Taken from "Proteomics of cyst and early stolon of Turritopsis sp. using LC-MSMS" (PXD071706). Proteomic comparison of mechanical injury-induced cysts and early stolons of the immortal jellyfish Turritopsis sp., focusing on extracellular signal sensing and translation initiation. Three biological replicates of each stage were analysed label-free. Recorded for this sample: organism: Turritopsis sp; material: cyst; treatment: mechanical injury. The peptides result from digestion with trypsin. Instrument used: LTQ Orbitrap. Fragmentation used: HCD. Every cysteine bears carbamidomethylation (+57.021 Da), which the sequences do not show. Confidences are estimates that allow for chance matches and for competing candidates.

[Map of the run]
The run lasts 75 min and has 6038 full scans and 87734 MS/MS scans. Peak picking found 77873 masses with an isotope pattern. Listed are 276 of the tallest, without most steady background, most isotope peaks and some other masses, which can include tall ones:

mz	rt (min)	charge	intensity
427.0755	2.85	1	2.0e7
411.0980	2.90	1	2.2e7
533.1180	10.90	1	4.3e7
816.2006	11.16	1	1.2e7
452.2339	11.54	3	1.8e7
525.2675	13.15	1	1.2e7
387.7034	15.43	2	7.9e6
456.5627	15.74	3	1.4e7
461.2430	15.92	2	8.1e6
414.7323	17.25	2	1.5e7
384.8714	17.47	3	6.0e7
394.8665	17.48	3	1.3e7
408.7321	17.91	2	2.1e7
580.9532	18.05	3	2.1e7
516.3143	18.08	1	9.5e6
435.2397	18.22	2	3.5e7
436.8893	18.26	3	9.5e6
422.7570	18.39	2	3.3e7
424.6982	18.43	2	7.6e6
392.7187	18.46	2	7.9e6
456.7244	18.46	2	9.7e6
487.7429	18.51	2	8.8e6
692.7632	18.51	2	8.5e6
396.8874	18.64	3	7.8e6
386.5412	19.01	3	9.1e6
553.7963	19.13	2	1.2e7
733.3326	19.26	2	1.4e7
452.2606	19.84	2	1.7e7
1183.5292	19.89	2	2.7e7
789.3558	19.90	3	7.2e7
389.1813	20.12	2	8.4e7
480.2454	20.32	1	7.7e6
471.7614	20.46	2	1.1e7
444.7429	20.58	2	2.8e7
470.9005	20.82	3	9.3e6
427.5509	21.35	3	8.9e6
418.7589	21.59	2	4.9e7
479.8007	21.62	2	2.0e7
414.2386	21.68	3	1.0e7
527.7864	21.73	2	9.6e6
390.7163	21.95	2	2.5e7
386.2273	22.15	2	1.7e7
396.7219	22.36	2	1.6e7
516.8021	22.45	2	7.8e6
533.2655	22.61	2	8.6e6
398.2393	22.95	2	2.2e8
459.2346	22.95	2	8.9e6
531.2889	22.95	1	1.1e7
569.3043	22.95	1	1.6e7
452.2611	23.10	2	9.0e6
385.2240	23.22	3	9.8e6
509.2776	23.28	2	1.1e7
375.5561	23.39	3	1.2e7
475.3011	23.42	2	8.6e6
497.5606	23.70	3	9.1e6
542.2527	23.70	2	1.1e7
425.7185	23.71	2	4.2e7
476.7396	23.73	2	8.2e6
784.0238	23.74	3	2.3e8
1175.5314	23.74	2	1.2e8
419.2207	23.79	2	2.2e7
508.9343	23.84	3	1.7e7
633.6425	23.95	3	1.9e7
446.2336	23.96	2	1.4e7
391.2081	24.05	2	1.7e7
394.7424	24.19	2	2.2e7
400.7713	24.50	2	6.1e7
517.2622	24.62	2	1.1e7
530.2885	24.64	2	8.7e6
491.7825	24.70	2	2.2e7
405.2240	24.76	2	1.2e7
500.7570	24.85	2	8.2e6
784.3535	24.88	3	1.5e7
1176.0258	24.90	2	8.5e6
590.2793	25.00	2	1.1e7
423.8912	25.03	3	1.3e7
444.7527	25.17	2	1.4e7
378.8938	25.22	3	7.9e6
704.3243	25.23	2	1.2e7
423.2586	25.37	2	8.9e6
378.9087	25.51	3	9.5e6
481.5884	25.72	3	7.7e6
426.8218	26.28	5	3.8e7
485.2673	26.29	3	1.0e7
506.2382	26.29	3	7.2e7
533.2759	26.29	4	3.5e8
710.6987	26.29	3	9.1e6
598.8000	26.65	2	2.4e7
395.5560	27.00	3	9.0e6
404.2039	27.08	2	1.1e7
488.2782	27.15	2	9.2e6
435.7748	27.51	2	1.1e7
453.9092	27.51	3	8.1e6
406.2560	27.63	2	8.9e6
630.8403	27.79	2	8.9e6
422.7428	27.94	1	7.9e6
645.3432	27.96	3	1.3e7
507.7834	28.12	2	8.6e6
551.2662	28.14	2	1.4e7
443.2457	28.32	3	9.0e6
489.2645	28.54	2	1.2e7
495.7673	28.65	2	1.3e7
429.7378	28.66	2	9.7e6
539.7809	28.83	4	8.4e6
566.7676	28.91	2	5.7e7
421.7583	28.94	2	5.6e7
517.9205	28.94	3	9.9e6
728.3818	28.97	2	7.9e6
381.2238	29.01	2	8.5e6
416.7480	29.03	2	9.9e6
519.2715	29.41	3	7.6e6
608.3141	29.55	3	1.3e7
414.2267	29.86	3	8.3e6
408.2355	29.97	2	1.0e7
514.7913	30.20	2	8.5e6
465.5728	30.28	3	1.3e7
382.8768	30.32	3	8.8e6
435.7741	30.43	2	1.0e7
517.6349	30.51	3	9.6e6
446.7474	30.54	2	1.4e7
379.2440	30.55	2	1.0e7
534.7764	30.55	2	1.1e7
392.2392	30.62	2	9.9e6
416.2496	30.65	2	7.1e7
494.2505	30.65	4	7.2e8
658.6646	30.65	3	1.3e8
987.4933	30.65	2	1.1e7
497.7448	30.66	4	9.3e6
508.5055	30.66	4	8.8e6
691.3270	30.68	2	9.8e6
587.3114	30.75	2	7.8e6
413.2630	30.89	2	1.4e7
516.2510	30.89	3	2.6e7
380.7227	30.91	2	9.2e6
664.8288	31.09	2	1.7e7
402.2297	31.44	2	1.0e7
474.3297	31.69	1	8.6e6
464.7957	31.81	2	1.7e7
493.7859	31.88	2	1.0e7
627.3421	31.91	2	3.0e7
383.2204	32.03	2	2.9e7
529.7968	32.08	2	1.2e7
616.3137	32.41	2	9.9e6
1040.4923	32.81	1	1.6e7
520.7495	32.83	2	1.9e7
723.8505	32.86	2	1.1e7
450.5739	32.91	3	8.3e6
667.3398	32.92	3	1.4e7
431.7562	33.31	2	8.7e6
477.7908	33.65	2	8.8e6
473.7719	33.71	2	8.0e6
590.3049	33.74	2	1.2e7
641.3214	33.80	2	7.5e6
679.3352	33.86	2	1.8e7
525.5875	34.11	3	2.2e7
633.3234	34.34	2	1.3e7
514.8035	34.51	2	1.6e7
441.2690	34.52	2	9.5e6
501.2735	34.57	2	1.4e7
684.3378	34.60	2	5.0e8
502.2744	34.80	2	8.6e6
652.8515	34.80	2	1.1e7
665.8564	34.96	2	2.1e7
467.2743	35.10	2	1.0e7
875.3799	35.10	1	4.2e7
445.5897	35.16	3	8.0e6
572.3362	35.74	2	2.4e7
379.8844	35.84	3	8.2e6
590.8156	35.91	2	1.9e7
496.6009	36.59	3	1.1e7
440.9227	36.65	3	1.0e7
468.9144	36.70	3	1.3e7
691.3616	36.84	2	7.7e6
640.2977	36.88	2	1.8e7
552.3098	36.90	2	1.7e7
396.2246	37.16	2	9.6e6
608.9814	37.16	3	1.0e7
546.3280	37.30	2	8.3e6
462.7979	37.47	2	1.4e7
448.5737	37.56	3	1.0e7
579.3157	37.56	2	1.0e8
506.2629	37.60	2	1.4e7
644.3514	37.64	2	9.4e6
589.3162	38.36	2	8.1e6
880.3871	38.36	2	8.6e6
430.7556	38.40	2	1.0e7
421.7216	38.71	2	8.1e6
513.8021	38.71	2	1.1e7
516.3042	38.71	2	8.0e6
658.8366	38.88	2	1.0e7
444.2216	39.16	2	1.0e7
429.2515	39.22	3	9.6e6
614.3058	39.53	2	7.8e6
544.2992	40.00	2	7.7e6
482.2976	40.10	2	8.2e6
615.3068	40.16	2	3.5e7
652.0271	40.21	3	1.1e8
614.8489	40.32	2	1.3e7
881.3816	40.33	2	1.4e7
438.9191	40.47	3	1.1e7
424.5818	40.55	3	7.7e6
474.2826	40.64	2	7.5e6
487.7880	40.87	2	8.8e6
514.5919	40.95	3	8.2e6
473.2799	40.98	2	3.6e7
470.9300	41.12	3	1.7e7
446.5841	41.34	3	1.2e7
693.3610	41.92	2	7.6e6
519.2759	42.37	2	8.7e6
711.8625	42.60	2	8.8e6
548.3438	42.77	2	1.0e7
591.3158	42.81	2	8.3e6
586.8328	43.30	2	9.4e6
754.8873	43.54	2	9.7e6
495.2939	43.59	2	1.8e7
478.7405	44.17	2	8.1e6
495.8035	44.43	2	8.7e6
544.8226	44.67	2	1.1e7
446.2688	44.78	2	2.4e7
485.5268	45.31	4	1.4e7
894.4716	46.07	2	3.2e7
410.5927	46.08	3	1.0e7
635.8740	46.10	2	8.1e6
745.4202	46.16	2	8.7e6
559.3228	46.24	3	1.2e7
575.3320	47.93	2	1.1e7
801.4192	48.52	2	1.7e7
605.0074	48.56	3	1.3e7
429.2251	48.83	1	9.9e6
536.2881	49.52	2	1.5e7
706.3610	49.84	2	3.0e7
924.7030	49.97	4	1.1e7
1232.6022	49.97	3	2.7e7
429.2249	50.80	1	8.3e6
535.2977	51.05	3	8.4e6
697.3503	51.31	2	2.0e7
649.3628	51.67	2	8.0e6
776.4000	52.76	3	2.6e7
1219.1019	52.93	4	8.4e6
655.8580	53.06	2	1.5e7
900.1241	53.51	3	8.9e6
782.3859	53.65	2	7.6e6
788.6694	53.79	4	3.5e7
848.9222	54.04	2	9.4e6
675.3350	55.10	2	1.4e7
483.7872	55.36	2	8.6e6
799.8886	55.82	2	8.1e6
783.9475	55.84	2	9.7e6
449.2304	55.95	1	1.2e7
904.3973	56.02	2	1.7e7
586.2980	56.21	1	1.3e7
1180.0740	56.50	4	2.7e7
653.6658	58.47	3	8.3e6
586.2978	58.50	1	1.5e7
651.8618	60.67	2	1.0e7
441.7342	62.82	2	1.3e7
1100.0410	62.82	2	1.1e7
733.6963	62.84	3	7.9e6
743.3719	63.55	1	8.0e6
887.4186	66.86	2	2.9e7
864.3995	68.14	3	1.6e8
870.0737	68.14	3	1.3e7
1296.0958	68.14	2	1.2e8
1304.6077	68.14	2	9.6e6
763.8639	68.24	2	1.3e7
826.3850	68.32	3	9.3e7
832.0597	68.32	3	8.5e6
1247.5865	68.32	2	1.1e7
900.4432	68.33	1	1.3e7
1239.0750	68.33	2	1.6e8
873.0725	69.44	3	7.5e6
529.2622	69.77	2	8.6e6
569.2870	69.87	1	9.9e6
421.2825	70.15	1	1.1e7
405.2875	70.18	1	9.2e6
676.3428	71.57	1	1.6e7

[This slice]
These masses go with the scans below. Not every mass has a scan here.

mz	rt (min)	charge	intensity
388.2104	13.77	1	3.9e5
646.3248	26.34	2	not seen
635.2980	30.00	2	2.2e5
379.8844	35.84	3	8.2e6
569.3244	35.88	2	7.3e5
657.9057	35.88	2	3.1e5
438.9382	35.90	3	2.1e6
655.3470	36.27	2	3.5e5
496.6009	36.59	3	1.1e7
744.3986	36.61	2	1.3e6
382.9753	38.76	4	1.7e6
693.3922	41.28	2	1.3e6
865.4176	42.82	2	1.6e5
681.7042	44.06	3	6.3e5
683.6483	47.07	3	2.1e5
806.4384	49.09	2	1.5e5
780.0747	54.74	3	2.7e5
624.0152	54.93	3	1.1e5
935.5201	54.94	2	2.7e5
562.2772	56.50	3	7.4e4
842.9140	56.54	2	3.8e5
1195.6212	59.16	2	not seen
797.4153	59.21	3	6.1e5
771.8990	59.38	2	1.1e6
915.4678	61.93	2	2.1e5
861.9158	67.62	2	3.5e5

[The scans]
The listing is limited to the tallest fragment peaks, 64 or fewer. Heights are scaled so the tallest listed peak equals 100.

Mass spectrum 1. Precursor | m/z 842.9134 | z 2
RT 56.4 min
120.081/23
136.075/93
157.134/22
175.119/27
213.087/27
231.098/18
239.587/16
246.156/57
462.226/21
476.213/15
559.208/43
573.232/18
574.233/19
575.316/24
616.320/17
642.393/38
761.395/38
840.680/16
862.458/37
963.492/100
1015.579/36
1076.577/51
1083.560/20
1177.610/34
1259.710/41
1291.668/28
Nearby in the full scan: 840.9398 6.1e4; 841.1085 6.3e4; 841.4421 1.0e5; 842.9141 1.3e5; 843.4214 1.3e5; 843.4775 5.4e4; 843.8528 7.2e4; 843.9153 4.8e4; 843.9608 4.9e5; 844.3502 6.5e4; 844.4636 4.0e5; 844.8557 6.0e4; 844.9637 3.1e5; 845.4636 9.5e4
Assigned peaks: {"175.119": "y1 +R", "246.156": "y2 +A", "462.226": "y4 +TD", "575.316": "y5 +L", "761.395": "y6 +W", "963.492": "y8 +TT", "1076.577": "y9 +L", "1291.668": "y11 +NT", "231.098": "b2 +ET", "213.087": "b2-H2O", "136.075": "imm(Y)"}
Matches:
1) ETYNTLTTWLTDAR, probability 99%

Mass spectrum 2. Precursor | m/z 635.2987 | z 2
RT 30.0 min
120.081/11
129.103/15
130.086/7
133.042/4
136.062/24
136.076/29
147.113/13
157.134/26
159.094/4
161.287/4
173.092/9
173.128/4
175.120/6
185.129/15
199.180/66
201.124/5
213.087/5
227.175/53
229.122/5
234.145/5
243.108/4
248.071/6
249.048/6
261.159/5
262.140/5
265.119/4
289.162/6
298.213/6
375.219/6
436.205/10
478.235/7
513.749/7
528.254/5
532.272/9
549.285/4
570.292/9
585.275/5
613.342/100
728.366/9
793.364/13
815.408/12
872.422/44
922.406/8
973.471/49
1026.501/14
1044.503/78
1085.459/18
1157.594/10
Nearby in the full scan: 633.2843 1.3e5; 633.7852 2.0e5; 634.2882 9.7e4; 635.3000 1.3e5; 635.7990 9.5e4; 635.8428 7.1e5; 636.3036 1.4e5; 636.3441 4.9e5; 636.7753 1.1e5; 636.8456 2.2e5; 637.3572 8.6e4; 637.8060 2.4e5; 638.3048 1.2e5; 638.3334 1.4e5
Assigned peaks: {"147.113": "y1 +K", "234.145": "y2 +S", "436.205": "y4 +SD", "549.285": "y5 +I", "793.364": "y7 +DE", "922.406": "y8 +E", "1085.459": "y9 +Y", "185.129": "b2 +AI", "129.103": "y1-H2O", "130.086": "y1-NH3", "532.272": "y5-NH3", "157.134": "a2", "136.076": "imm(Y)"}
Matches:
1) AIYEDEISDSK, probability 99%

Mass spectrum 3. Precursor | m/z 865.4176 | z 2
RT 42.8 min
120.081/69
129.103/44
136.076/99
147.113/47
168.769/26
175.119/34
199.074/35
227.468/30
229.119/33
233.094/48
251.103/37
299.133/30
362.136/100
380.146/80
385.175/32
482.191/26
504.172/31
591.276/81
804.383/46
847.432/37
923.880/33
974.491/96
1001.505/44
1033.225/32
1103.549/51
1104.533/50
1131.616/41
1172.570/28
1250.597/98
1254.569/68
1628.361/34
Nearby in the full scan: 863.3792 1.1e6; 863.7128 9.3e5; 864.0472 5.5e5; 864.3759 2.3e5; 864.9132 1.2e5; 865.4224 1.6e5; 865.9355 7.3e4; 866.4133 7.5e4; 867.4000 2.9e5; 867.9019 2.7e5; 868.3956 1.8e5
Assigned peaks: {"147.113": "y1 +K", "591.276": "y5", "804.383": "y7 +NV", "974.491": "y9 +GI", "1250.597": "y11 +FE", "251.103": "b2 +YS", "380.146": "b3 +E", "129.103": "y1-H2O", "233.094": "b2-H2O", "362.136": "b3-H2O", "229.119": "internal-EV", "120.081": "imm(F)", "136.076": "imm(Y)"}
Matches:
1) YSEVFEGINVTNNDK selected as M+1, probability 99%

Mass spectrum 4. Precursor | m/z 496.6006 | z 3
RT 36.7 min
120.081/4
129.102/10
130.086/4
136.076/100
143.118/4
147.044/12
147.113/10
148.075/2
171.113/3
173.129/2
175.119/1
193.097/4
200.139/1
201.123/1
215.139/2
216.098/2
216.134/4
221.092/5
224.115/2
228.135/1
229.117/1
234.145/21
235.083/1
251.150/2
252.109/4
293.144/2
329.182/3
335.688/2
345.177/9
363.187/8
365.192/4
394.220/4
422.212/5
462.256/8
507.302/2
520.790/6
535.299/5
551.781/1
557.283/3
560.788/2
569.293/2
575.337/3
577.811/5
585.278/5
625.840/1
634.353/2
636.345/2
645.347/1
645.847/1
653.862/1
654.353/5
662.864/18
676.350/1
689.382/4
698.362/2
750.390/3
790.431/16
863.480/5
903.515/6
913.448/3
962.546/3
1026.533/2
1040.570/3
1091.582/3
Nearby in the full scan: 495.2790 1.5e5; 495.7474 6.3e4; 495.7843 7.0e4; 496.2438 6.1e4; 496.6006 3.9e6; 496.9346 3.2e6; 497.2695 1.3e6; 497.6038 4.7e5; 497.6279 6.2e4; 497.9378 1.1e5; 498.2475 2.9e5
Assigned peaks: {"147.113": "y1 +K", "234.145": "y2 +S", "363.187": "y3 +E", "462.256": "y4 +V", "575.337": "y5 +L", "689.382": "y6 +N", "790.431": "y7 +T", "903.515": "y8 +I", "1040.570": "y9 +H", "520.790": "y9++", "577.811": "y10++ +N", "634.353": "y11++ +I", "662.864": "y12++ +G", "221.092": "b2 +YG", "585.278": "b5 +INH", "293.144": "b5++", "698.362": "b6 +I", "913.448": "b8 +TN", "1026.533": "b9 +L", "129.102": "y1-H2O", "130.086": "y1-NH3", "216.134": "y2-H2O", "345.177": "y3-H2O", "569.293": "y10-NH3++", "625.840": "y11-NH3++", "653.862": "y12-H2O++", "654.353": "y12-NH3++", "193.097": "a2", "557.283": "a5", "143.118": "internal-GI-CO", "171.113": "internal-GI", "200.139": "internal-IN-CO", "201.123": "internal-VE-CO", "215.139": "internal-IT", "216.098": "internal-TN", "224.115": "internal-NH-CO", "228.135": "internal-IN", "229.117": "internal-VE", "251.150": "internal-HI", "252.109": "internal-NH", "329.182": "internal-ITN", "365.192": "internal-INH", "422.212": "internal-GINH", "136.076": "imm(Y)"}
Matches:
1) YGINHITNLVESK, probability 99%

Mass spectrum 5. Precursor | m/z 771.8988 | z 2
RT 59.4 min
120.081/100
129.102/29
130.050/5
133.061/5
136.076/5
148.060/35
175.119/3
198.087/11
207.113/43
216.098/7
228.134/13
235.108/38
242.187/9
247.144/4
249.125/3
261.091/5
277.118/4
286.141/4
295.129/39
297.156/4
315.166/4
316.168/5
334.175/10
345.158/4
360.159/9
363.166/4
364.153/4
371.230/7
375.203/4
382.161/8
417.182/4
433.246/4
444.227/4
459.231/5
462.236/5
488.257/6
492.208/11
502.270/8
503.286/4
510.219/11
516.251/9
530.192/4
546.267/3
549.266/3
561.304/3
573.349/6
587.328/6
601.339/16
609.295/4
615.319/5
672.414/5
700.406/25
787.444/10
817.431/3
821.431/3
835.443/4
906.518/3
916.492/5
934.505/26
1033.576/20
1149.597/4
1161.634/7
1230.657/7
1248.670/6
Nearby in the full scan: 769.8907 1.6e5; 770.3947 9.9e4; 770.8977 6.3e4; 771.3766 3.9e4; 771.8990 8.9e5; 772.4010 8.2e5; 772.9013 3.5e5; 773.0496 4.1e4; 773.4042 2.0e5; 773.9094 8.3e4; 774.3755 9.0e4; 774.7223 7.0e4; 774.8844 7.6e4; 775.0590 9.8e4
Assigned peaks: {"148.060": "y1 +E", "295.129": "y2 +F", "382.161": "y3 +S", "510.219": "y4 +Q", "242.187": "b2 +LK", "371.230": "b3 +E", "1033.576": "b9", "1161.634": "b10 +Q", "1248.670": "b11 +S", "130.050": "y1-H2O", "277.118": "y2-H2O", "364.153": "y3-H2O", "492.208": "y4-H2O", "1230.657": "b11-H2O", "198.087": "internal-QS-H2O", "207.113": "internal-SF-CO", "216.098": "internal-QS", "235.108": "internal-SF", "316.168": "internal-VSF-H2O", "334.175": "internal-VSF", "345.158": "internal-QSF-H2O", "363.166": "internal-QSF", "433.246": "internal-VVSF", "120.081": "imm(F)"}
Matches:
1) LKEVVVSFMQSFE, probability 99%

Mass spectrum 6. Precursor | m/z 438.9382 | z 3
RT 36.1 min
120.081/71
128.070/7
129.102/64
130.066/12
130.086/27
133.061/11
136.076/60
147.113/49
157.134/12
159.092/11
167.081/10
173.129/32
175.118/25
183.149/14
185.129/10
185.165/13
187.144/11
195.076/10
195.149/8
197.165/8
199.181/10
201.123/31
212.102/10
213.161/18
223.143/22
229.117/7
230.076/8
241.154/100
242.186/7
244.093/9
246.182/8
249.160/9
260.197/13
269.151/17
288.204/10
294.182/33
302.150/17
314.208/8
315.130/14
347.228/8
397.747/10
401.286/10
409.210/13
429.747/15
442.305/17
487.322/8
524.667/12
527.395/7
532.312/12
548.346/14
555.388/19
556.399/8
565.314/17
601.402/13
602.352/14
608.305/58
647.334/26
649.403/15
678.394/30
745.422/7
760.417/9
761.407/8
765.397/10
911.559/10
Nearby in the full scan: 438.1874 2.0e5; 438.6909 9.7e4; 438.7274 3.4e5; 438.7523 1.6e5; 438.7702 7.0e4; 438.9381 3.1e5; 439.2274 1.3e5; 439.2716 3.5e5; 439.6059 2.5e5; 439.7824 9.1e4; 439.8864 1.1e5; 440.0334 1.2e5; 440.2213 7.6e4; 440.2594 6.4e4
Assigned peaks: {"147.113": "y1 +K", "260.197": "y2 +I", "347.228": "y3 +S", "532.312": "y5 +NA", "647.334": "y6 +D", "760.417": "y7 +L", "442.305": "b4", "555.388": "b5 +L", "129.102": "y1-H2O", "130.086": "y1-NH3", "242.186": "y2-H2O", "201.123": "y4-NH3++", "527.395": "a5"}
Matches:
1) KTLVLLDNASIK, probability 99%

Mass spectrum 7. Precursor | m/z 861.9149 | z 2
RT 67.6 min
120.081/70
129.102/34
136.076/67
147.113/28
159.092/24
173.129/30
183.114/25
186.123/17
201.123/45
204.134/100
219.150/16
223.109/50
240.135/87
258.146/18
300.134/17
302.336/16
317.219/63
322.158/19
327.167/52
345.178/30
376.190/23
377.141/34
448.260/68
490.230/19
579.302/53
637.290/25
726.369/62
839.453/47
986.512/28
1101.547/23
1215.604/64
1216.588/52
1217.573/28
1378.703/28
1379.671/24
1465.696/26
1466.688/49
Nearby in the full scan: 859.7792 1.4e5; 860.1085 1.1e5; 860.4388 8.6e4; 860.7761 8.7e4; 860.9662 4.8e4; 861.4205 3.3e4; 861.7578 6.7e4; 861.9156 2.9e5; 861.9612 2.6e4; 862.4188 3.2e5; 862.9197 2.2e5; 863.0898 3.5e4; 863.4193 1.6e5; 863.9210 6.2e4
Assigned peaks: {"147.113": "y1 +K", "204.134": "y2 +G", "317.219": "y3 +L", "448.260": "y4 +M", "579.302": "y5 +M", "726.369": "y6 +F", "839.453": "y7 +L", "986.512": "y8 +F", "1101.547": "y9 +D", "1215.604": "y10 +N", "1465.696": "y12 +SY", "258.146": "b3 +GSI", "345.178": "b4 +S", "129.102": "y1-H2O", "186.123": "y2-H2O", "240.135": "b3-H2O", "327.167": "b4-H2O", "490.230": "b5-H2O", "173.129": "internal-SI-CO", "183.114": "internal-SI-H2O", "201.123": "internal-SI", "376.190": "internal-DFL", "120.081": "imm(F)", "136.076": "imm(Y)"}
Matches:
1) GSISYNDFLFMMLGK, probability 99%

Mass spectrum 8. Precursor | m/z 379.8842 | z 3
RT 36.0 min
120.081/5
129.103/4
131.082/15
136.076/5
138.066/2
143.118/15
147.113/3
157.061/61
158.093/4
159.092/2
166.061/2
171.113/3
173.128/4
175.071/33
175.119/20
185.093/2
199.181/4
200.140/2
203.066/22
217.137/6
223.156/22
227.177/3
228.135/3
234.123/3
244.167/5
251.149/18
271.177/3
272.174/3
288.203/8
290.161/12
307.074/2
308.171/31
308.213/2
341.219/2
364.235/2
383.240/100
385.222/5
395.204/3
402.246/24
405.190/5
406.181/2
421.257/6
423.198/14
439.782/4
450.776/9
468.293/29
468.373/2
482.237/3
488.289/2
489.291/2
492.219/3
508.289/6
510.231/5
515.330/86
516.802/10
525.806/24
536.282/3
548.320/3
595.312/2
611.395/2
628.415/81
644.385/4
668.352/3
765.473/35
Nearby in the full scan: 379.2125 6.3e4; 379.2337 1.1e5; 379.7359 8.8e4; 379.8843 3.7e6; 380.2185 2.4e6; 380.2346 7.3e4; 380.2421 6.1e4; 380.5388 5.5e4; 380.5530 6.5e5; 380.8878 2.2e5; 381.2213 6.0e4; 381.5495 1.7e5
Assigned peaks: {"175.119": "y1 +R", "288.203": "y2 +L", "402.246": "y3 +N", "515.330": "y4 +I", "628.415": "y5 +I", "765.473": "y6 +H", "383.240": "y6++", "439.782": "y7++ +I", "468.293": "y8++ +G", "525.806": "y9++ +D", "203.066": "b2 +SD", "510.231": "b5 +GIH", "158.093": "y1-NH3", "271.177": "y2-NH3", "385.222": "y3-NH3", "516.802": "y9-H2O++", "492.219": "b5-H2O", "175.071": "a2", "482.237": "a5", "143.118": "internal-GI-CO", "171.113": "internal-GI", "199.181": "internal-II-CO", "200.140": "internal-IN-CO", "223.156": "internal-IH-CO", "227.177": "internal-II", "228.135": "internal-IN", "251.149": "internal-IH", "308.171": "internal-GIH", "341.219": "internal-IIN", "364.235": "internal-IHI", "421.257": "internal-GIHI", "423.198": "internal-DGIH"}
Matches:
1) SDGIHIINLR, probability 99%

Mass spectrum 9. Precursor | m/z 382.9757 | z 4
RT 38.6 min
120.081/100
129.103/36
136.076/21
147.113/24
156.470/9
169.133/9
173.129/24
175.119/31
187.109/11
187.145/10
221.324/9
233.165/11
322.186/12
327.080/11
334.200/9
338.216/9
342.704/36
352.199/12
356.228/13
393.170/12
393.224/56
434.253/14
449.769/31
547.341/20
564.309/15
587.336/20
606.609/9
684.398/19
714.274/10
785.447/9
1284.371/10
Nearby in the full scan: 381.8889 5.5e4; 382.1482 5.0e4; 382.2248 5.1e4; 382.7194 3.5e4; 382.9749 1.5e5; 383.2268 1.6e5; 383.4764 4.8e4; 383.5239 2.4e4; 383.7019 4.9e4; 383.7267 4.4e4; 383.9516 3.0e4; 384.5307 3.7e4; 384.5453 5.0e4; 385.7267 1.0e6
Assigned peaks: {"175.119": "y1 +R", "434.253": "y3 +MK", "547.341": "y4 +L", "684.398": "y5 +H", "342.704": "y5++", "785.447": "y6 +T", "393.224": "y6++", "449.769": "y7++ +I", "587.336": "y10++ +AGF", "356.228": "b3 +NKI", "338.216": "b3-H2O", "352.199": "internal-ITH", "120.081": "imm(F)"}
Matches:
1) NKIAGFITHLMKR, probability 99%

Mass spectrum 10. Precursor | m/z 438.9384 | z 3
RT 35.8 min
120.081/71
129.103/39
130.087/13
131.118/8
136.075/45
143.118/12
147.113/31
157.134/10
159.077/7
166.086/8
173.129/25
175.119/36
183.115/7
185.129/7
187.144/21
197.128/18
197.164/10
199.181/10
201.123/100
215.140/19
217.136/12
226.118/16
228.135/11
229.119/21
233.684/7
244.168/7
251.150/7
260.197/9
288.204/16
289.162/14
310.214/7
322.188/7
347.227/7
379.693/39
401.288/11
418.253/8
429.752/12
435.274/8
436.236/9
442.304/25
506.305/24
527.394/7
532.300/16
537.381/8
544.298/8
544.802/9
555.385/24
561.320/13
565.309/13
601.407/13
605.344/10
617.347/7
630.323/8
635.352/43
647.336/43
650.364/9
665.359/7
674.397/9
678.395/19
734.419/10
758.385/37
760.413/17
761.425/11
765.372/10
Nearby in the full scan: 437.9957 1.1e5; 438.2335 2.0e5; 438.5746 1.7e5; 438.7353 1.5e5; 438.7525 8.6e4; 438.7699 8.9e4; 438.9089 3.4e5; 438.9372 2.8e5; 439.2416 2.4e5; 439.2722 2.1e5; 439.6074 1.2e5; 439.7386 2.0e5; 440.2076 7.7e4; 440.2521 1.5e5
The same precursor as scan 6 and at about the same time. Shared peaks include that scan's b4, b5, y1, y2, y3, y5, y6 and y7.
Assigned peaks: {"147.113": "y1 +K", "260.197": "y2 +I", "347.227": "y3 +S", "532.300": "y5 +NA", "647.336": "y6 +D", "760.413": "y7 +L", "442.304": "b4", "555.385": "b5 +L", "129.103": "y1-H2O", "130.087": "y1-NH3", "201.123": "y4-NH3++", "537.381": "b5-H2O", "527.394": "a5"}
Matches:
1) KTLVLLDNASIK, probability 99%

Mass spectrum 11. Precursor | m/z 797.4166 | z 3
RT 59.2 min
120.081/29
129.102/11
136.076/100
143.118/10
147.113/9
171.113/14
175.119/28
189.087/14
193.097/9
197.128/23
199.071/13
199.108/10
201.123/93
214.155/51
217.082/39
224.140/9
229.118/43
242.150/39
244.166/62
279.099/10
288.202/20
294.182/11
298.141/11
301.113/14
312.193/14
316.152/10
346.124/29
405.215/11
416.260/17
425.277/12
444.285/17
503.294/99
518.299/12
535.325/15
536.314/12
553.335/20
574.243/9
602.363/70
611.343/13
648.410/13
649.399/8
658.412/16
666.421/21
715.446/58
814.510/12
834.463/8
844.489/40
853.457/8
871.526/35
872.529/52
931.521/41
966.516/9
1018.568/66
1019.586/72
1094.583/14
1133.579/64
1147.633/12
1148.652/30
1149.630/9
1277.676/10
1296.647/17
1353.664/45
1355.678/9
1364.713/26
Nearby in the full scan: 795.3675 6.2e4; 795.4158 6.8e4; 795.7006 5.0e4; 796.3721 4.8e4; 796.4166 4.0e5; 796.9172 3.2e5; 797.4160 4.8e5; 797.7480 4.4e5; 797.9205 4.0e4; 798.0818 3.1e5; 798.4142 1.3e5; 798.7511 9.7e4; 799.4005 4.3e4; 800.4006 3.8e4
Assigned peaks: {"175.119": "y1 +R", "288.202": "y2 +L", "416.260": "y3 +Q", "503.294": "y4 +S", "602.363": "y5 +V", "715.446": "y6 +L", "844.489": "y7 +E", "931.521": "y8 +S", "1133.579": "y10 +DS", "1296.647": "y11 +Y", "1353.664": "y12 +G", "242.150": "b2 +QL", "553.335": "b5 +PTI", "666.421": "b6 +I", "966.516": "b9 +ADN", "1094.583": "b11 +AG", "224.140": "b2-H2O", "535.325": "b5-H2O", "648.410": "b6-H2O", "649.399": "b6-NH3", "214.155": "a2", "171.113": "internal-PT-CO", "189.087": "internal-SE-CO", "199.071": "internal-SE-H2O", "199.108": "internal-PT", "217.082": "internal-SE", "279.099": "internal-YD", "294.182": "internal-LPT-H2O", "301.113": "internal-ADN", "312.193": "internal-LPT", "425.277": "internal-LPTI", "611.343": "internal-PTIIAD", "136.076": "imm(Y)"}
Matches:
1) QLPTIIADNAGYDSSELVSQLR, probability 99%

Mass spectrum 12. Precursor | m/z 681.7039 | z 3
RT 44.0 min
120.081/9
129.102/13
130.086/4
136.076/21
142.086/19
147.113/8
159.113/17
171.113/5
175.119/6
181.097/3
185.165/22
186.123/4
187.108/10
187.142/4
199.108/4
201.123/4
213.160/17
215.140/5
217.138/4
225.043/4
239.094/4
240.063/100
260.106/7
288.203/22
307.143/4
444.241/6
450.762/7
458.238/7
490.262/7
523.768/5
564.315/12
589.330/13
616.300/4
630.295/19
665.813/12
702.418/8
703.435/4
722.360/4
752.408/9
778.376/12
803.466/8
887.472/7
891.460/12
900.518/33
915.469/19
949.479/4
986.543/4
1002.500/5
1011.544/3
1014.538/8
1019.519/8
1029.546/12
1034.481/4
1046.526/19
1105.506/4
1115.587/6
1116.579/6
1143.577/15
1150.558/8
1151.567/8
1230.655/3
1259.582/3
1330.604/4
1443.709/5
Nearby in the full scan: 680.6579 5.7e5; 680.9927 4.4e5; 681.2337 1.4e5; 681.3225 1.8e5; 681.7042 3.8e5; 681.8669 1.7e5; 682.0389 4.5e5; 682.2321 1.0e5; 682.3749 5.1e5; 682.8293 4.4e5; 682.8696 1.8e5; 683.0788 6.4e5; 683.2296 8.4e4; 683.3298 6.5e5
Assigned peaks: no assignments
Matches: unknown

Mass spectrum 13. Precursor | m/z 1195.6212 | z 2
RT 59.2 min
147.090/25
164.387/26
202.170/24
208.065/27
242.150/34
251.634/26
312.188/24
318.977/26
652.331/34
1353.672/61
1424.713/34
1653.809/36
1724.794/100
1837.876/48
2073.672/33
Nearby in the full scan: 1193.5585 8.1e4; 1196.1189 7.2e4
Assigned peaks: {"1353.672": "y12", "1424.713": "y13 +A", "1724.794": "y16 +ADN", "1837.876": "y17 +I", "242.150": "b2 +QL"}
Matches:
1) QLPTIIADNAGYDSSELVSQLR, probability 60%

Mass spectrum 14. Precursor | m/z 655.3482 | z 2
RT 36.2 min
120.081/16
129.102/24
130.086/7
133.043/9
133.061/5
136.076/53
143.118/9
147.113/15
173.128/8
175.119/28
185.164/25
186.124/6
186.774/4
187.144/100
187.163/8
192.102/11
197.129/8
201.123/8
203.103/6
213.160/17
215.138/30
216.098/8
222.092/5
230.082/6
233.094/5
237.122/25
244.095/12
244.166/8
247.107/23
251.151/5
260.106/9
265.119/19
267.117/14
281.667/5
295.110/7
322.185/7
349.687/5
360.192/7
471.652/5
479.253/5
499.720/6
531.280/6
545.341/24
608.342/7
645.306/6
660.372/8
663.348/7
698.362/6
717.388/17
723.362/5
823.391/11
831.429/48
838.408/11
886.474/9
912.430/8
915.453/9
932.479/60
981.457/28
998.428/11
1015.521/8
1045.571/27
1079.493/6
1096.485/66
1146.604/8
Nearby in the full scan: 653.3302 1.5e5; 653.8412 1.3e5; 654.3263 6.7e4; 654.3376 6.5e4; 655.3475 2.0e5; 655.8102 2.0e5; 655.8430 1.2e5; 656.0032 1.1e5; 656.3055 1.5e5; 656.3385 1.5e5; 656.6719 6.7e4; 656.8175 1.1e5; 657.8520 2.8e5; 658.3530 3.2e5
Assigned peaks: {"175.119": "y1 +R", "545.341": "y5", "660.372": "y6 +D", "717.388": "y7 +G", "831.429": "y8 +N", "932.479": "y9 +T", "1045.571": "y10 +L", "1146.604": "y11 +T", "265.119": "b2 +YT", "479.253": "b4 +LT", "915.453": "y9-NH3", "247.107": "b2-H2O", "360.192": "b3-H2O", "237.122": "a2", "136.076": "imm(Y)"}
Matches:
1) YTLTNGDSGIIR, probability 90%

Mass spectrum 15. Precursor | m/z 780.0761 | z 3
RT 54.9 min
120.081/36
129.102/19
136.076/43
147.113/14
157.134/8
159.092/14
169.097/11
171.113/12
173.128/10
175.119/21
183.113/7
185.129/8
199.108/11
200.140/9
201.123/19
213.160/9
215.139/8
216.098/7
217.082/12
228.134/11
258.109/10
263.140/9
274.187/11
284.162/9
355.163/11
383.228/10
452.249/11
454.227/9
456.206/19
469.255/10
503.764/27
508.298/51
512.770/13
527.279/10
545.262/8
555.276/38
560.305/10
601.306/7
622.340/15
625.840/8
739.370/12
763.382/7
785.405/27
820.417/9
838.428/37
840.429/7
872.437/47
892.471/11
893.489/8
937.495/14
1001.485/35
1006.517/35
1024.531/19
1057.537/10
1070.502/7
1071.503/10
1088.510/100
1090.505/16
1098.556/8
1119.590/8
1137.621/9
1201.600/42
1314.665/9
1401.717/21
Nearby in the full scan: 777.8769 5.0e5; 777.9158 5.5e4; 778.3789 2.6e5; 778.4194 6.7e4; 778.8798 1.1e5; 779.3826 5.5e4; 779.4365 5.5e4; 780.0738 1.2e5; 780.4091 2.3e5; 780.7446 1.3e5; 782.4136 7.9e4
Assigned peaks: no assignments
Matches: no confident match

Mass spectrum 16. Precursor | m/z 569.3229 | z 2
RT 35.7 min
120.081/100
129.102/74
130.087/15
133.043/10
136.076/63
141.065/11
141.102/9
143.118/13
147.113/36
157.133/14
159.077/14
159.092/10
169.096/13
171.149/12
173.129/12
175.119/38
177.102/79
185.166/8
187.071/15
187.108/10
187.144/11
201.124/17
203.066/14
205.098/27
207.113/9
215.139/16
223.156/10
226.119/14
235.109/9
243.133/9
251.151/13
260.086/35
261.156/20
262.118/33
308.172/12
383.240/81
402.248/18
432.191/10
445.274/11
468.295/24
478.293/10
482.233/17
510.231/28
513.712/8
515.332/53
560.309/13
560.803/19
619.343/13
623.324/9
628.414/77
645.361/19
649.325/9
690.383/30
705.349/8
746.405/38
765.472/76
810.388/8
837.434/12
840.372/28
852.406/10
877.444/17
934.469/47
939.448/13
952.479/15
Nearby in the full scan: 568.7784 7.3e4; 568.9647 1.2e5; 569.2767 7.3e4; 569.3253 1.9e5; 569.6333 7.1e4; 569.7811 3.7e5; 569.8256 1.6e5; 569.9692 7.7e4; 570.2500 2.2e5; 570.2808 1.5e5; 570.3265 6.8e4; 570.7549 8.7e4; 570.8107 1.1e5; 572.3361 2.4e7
The same neutral mass as scan 8, at another charge and at about the same time. The peaks in common include scan 8's b5, y1, y3, y4, y5, y6, y6++ and y8++.
Assigned peaks: {"175.119": "y1 +R", "402.248": "y3 +NL", "515.332": "y4 +I", "628.414": "y5 +I", "765.472": "y6 +H", "383.240": "y6++", "468.295": "y8++ +GI", "203.066": "b2 +SD", "260.086": "b3 +G", "510.231": "b5 +IH", "482.233": "a5", "308.172": "internal-GIH"}
Matches:
1) SDGIHIINLR, probability 99%

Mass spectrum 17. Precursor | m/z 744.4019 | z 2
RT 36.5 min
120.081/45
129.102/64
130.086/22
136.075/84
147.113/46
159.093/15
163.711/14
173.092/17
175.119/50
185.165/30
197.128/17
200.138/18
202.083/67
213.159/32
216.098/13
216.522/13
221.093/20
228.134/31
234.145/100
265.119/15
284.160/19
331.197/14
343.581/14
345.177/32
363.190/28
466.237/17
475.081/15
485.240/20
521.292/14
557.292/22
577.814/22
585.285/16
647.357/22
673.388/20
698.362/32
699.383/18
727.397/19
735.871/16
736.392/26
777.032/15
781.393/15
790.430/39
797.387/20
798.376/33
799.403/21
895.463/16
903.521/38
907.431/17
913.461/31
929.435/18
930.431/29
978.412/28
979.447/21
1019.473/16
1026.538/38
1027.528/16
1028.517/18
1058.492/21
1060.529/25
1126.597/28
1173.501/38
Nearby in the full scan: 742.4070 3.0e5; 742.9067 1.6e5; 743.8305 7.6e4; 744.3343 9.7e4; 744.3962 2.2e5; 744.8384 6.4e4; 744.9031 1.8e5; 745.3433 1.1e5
The same neutral mass as scan 4, at another charge and at about the same time. The peaks in common include scan 4's b8, b9, y1, y2, y3, y7, y8 and y10++.
Assigned peaks: {"147.113": "y1 +K", "234.145": "y2 +S", "363.190": "y3 +E", "790.430": "y7", "903.521": "y8 +I", "577.814": "y10++ +NH", "221.093": "b2 +YG", "585.285": "b5 +INH", "698.362": "b6 +I", "799.403": "b7 +T", "913.461": "b8 +N", "1026.538": "b9 +L", "129.102": "y1-H2O", "130.086": "y1-NH3", "345.177": "y3-H2O", "781.393": "b7-H2O", "136.075": "imm(Y)"}
Matches:
1) YGINHITNLVESK, probability 99%

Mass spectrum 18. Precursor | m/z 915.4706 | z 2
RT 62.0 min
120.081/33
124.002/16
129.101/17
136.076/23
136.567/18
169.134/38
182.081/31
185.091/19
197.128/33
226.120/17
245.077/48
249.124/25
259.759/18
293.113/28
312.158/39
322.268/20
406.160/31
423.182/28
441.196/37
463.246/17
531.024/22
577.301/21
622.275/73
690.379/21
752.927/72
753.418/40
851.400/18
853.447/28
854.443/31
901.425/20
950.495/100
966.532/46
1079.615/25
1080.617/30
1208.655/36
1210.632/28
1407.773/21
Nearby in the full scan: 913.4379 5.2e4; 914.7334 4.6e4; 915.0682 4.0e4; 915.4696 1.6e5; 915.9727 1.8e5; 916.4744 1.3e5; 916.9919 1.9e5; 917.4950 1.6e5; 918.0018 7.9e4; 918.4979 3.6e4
Assigned peaks: {"182.081": "y1 +Y", "622.275": "y5", "577.301": "b5", "690.379": "b6 +L", "853.447": "b7 +Y", "966.532": "b8 +L", "1079.615": "b9 +I", "1208.655": "b10 +E", "293.113": "y2-H2O", "312.158": "internal-PVD", "441.196": "internal-EPVD", "136.076": "imm(Y)", "854.443": "b7 iso1", "1080.617": "b9 iso1"}
Matches:
1) KGYEVLYLIEPVDEY, probability 99%

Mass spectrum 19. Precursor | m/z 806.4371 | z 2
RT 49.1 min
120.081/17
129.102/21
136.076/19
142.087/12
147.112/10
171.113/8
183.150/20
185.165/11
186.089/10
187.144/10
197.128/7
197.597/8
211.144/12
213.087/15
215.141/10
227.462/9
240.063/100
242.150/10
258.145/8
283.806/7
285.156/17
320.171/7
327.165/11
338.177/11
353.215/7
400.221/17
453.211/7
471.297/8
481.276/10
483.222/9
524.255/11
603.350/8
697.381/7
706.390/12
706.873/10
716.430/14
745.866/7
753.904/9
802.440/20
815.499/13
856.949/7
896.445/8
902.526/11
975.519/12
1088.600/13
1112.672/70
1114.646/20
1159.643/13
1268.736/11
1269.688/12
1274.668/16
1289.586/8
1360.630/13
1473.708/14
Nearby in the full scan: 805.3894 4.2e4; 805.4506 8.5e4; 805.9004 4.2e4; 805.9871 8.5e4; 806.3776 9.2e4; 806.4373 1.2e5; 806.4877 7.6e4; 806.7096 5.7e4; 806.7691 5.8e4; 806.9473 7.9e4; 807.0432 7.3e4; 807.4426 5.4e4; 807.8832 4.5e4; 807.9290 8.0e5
Assigned peaks: {"147.112": "y1 +K", "603.350": "y5", "716.430": "y6 +L", "815.499": "y7 +V", "975.519": "y8 +C", "1088.600": "y9 +L", "1159.643": "y10 +A", "1274.668": "y11 +D", "338.177": "b3 +SLH", "453.211": "b4 +D", "524.255": "b5 +A", "896.445": "b8 +LCV", "129.102": "y1-H2O", "753.904": "y13-H2O++", "320.171": "b3-H2O"}
Matches:
1) SLHDALCVLQQTVK, probability 99%

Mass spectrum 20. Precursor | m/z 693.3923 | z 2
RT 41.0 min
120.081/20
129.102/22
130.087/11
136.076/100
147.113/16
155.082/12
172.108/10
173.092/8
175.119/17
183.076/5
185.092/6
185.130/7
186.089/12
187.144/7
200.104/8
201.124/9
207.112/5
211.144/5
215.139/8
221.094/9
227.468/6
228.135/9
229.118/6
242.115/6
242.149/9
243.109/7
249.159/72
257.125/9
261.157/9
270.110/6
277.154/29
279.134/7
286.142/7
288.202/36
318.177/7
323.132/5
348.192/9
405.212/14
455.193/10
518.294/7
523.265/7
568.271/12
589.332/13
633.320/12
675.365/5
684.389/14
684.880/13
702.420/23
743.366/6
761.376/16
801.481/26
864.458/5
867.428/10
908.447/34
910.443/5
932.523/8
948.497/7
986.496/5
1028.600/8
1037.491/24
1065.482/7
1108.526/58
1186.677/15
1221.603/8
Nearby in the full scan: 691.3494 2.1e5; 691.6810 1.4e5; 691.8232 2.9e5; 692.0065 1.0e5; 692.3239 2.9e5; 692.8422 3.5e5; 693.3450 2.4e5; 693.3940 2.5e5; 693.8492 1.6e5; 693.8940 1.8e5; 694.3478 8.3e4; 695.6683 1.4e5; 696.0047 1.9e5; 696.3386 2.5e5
Assigned peaks: {"147.113": "y1 +K", "261.157": "y2 +N", "318.177": "y3 +G", "589.332": "y6 +SLA", "702.420": "y7 +I", "801.481": "y8 +V", "1028.600": "y10 +NI", "1186.677": "y12 +SA", "200.104": "b2 +QA", "129.102": "y1-H2O", "130.087": "y1-NH3", "183.076": "b2-NH3", "270.110": "b3-NH3", "455.193": "b5-NH3", "568.271": "b6-NH3", "172.108": "a2", "684.389": "precursor-H2O++", "684.880": "precursor-NH3++", "242.149": "internal-LAG", "243.109": "internal-AGN"}
Matches:
1) QASANIVISLAGNK, probability 99%

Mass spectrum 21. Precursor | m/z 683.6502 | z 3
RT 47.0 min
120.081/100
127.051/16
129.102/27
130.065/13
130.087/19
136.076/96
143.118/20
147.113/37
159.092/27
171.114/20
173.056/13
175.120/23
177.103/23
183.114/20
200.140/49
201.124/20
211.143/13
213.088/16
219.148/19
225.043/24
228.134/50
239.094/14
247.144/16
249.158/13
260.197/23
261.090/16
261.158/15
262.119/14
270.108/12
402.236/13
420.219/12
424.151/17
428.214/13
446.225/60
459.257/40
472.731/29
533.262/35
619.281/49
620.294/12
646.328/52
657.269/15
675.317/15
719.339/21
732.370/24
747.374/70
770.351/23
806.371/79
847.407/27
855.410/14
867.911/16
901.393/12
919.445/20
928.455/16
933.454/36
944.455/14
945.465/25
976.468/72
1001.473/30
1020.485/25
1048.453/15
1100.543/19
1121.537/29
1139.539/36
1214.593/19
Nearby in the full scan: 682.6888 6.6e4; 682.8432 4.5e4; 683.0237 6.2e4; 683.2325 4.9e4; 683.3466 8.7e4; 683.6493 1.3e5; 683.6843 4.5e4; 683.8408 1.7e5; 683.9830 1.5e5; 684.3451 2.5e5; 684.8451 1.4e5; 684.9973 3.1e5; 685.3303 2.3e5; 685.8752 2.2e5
Assigned peaks: {"147.113": "y1 +K", "402.236": "y4 +PGT", "459.257": "y5 +G", "619.281": "y6 +C", "732.370": "y7 +I", "847.407": "y8 +D", "944.455": "y9 +P", "472.731": "y9++", "1001.473": "y10 +G", "173.056": "b2 +GD", "657.269": "b6", "770.351": "b7 +I", "901.393": "b8 +M", "1048.453": "b9 +F", "129.102": "y1-H2O", "130.087": "y1-NH3", "270.108": "internal-GPD", "120.081": "imm(F)", "136.076": "imm(Y)"}
Matches:
1) GDSPYHIMFGPDICGPGTK, probability 99%

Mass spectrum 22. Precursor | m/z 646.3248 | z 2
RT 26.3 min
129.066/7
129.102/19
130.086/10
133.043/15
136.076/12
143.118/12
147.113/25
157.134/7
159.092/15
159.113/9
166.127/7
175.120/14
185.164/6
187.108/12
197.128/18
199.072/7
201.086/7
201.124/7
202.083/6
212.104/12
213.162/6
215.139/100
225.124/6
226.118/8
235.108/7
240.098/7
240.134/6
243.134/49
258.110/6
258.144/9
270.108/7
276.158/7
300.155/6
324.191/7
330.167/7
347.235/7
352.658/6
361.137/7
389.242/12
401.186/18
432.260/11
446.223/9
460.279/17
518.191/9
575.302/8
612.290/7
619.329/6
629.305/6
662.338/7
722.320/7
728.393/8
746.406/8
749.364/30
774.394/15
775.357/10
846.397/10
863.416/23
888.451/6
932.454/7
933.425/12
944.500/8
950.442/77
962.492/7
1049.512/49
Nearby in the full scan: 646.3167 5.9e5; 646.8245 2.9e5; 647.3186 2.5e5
Assigned peaks: {"147.113": "y1 +K", "276.158": "y2 +E", "389.242": "y3 +I", "460.279": "y4 +A", "575.302": "y5 +D", "662.338": "y6 +S", "749.364": "y7 +S", "863.416": "y8 +N", "950.442": "y9 +S", "1049.512": "y10 +V", "243.134": "b2 +EL", "129.102": "y1-H2O", "130.086": "y1-NH3", "258.144": "y2-H2O", "846.397": "y8-NH3", "933.425": "y9-NH3", "225.124": "b2-H2O", "324.191": "b3-H2O", "612.290": "b6-H2O", "215.139": "a2", "159.113": "internal-VS-CO", "187.108": "internal-VS", "202.083": "internal-SN", "300.155": "internal-DAI", "361.137": "internal-SSDA"}
Matches:
1) ELVSNSSDAIEK, probability 99%

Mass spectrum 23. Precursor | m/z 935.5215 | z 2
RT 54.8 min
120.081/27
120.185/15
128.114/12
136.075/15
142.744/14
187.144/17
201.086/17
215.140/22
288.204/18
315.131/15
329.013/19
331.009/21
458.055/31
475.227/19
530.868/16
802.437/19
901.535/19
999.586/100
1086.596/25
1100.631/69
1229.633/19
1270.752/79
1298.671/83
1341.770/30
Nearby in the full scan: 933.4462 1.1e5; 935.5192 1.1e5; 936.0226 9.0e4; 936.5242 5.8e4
Assigned peaks: {"288.204": "y2 +LR", "999.586": "y9", "1100.631": "y10 +T", "1270.752": "y12 +GL", "1341.770": "y13 +A", "215.140": "b2 +TL", "187.144": "a2", "201.086": "internal-AE", "315.131": "internal-AEN"}
Matches:
1) TLAENAGLTPISVVTDLR, probability 90%

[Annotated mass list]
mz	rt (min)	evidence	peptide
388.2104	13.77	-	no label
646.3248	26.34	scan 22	ELVSNSSDAIEK
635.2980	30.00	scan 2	AIYEDEISDSK
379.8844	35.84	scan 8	SDGIHIINLR
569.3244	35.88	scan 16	SDGIHIINLR
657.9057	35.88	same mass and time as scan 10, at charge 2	KTLVLLDNASIK
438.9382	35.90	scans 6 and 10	KTLVLLDNASIK
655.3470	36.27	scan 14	YTLTNGDSGIIR
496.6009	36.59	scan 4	YGINHITNLVESK
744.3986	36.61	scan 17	YGINHITNLVESK
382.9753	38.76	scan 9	NKIAGFITHLMKR
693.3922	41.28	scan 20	QASANIVISLAGNK
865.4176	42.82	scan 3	YSEVFEGINVTNNDK selected as M+1
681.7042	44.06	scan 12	no label
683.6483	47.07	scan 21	GDSPYHIMFGPDICGPGTK
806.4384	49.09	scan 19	SLHDALCVLQQTVK
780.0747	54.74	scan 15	no label
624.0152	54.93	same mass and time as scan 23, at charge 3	TLAENAGLTPISVVTDLR
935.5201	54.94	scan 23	TLAENAGLTPISVVTDLR
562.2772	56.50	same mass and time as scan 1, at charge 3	ETYNTLTTWLTDAR
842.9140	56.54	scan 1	ETYNTLTTWLTDAR
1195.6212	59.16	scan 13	QLPTIIADNAGYDSSELVSQLR (uncertain)
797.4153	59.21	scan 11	QLPTIIADNAGYDSSELVSQLR
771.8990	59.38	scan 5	LKEVVVSFMQSFE
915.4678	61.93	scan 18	KGYEVLYLIEPVDEY
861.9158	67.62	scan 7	GSISYNDFLFMMLGK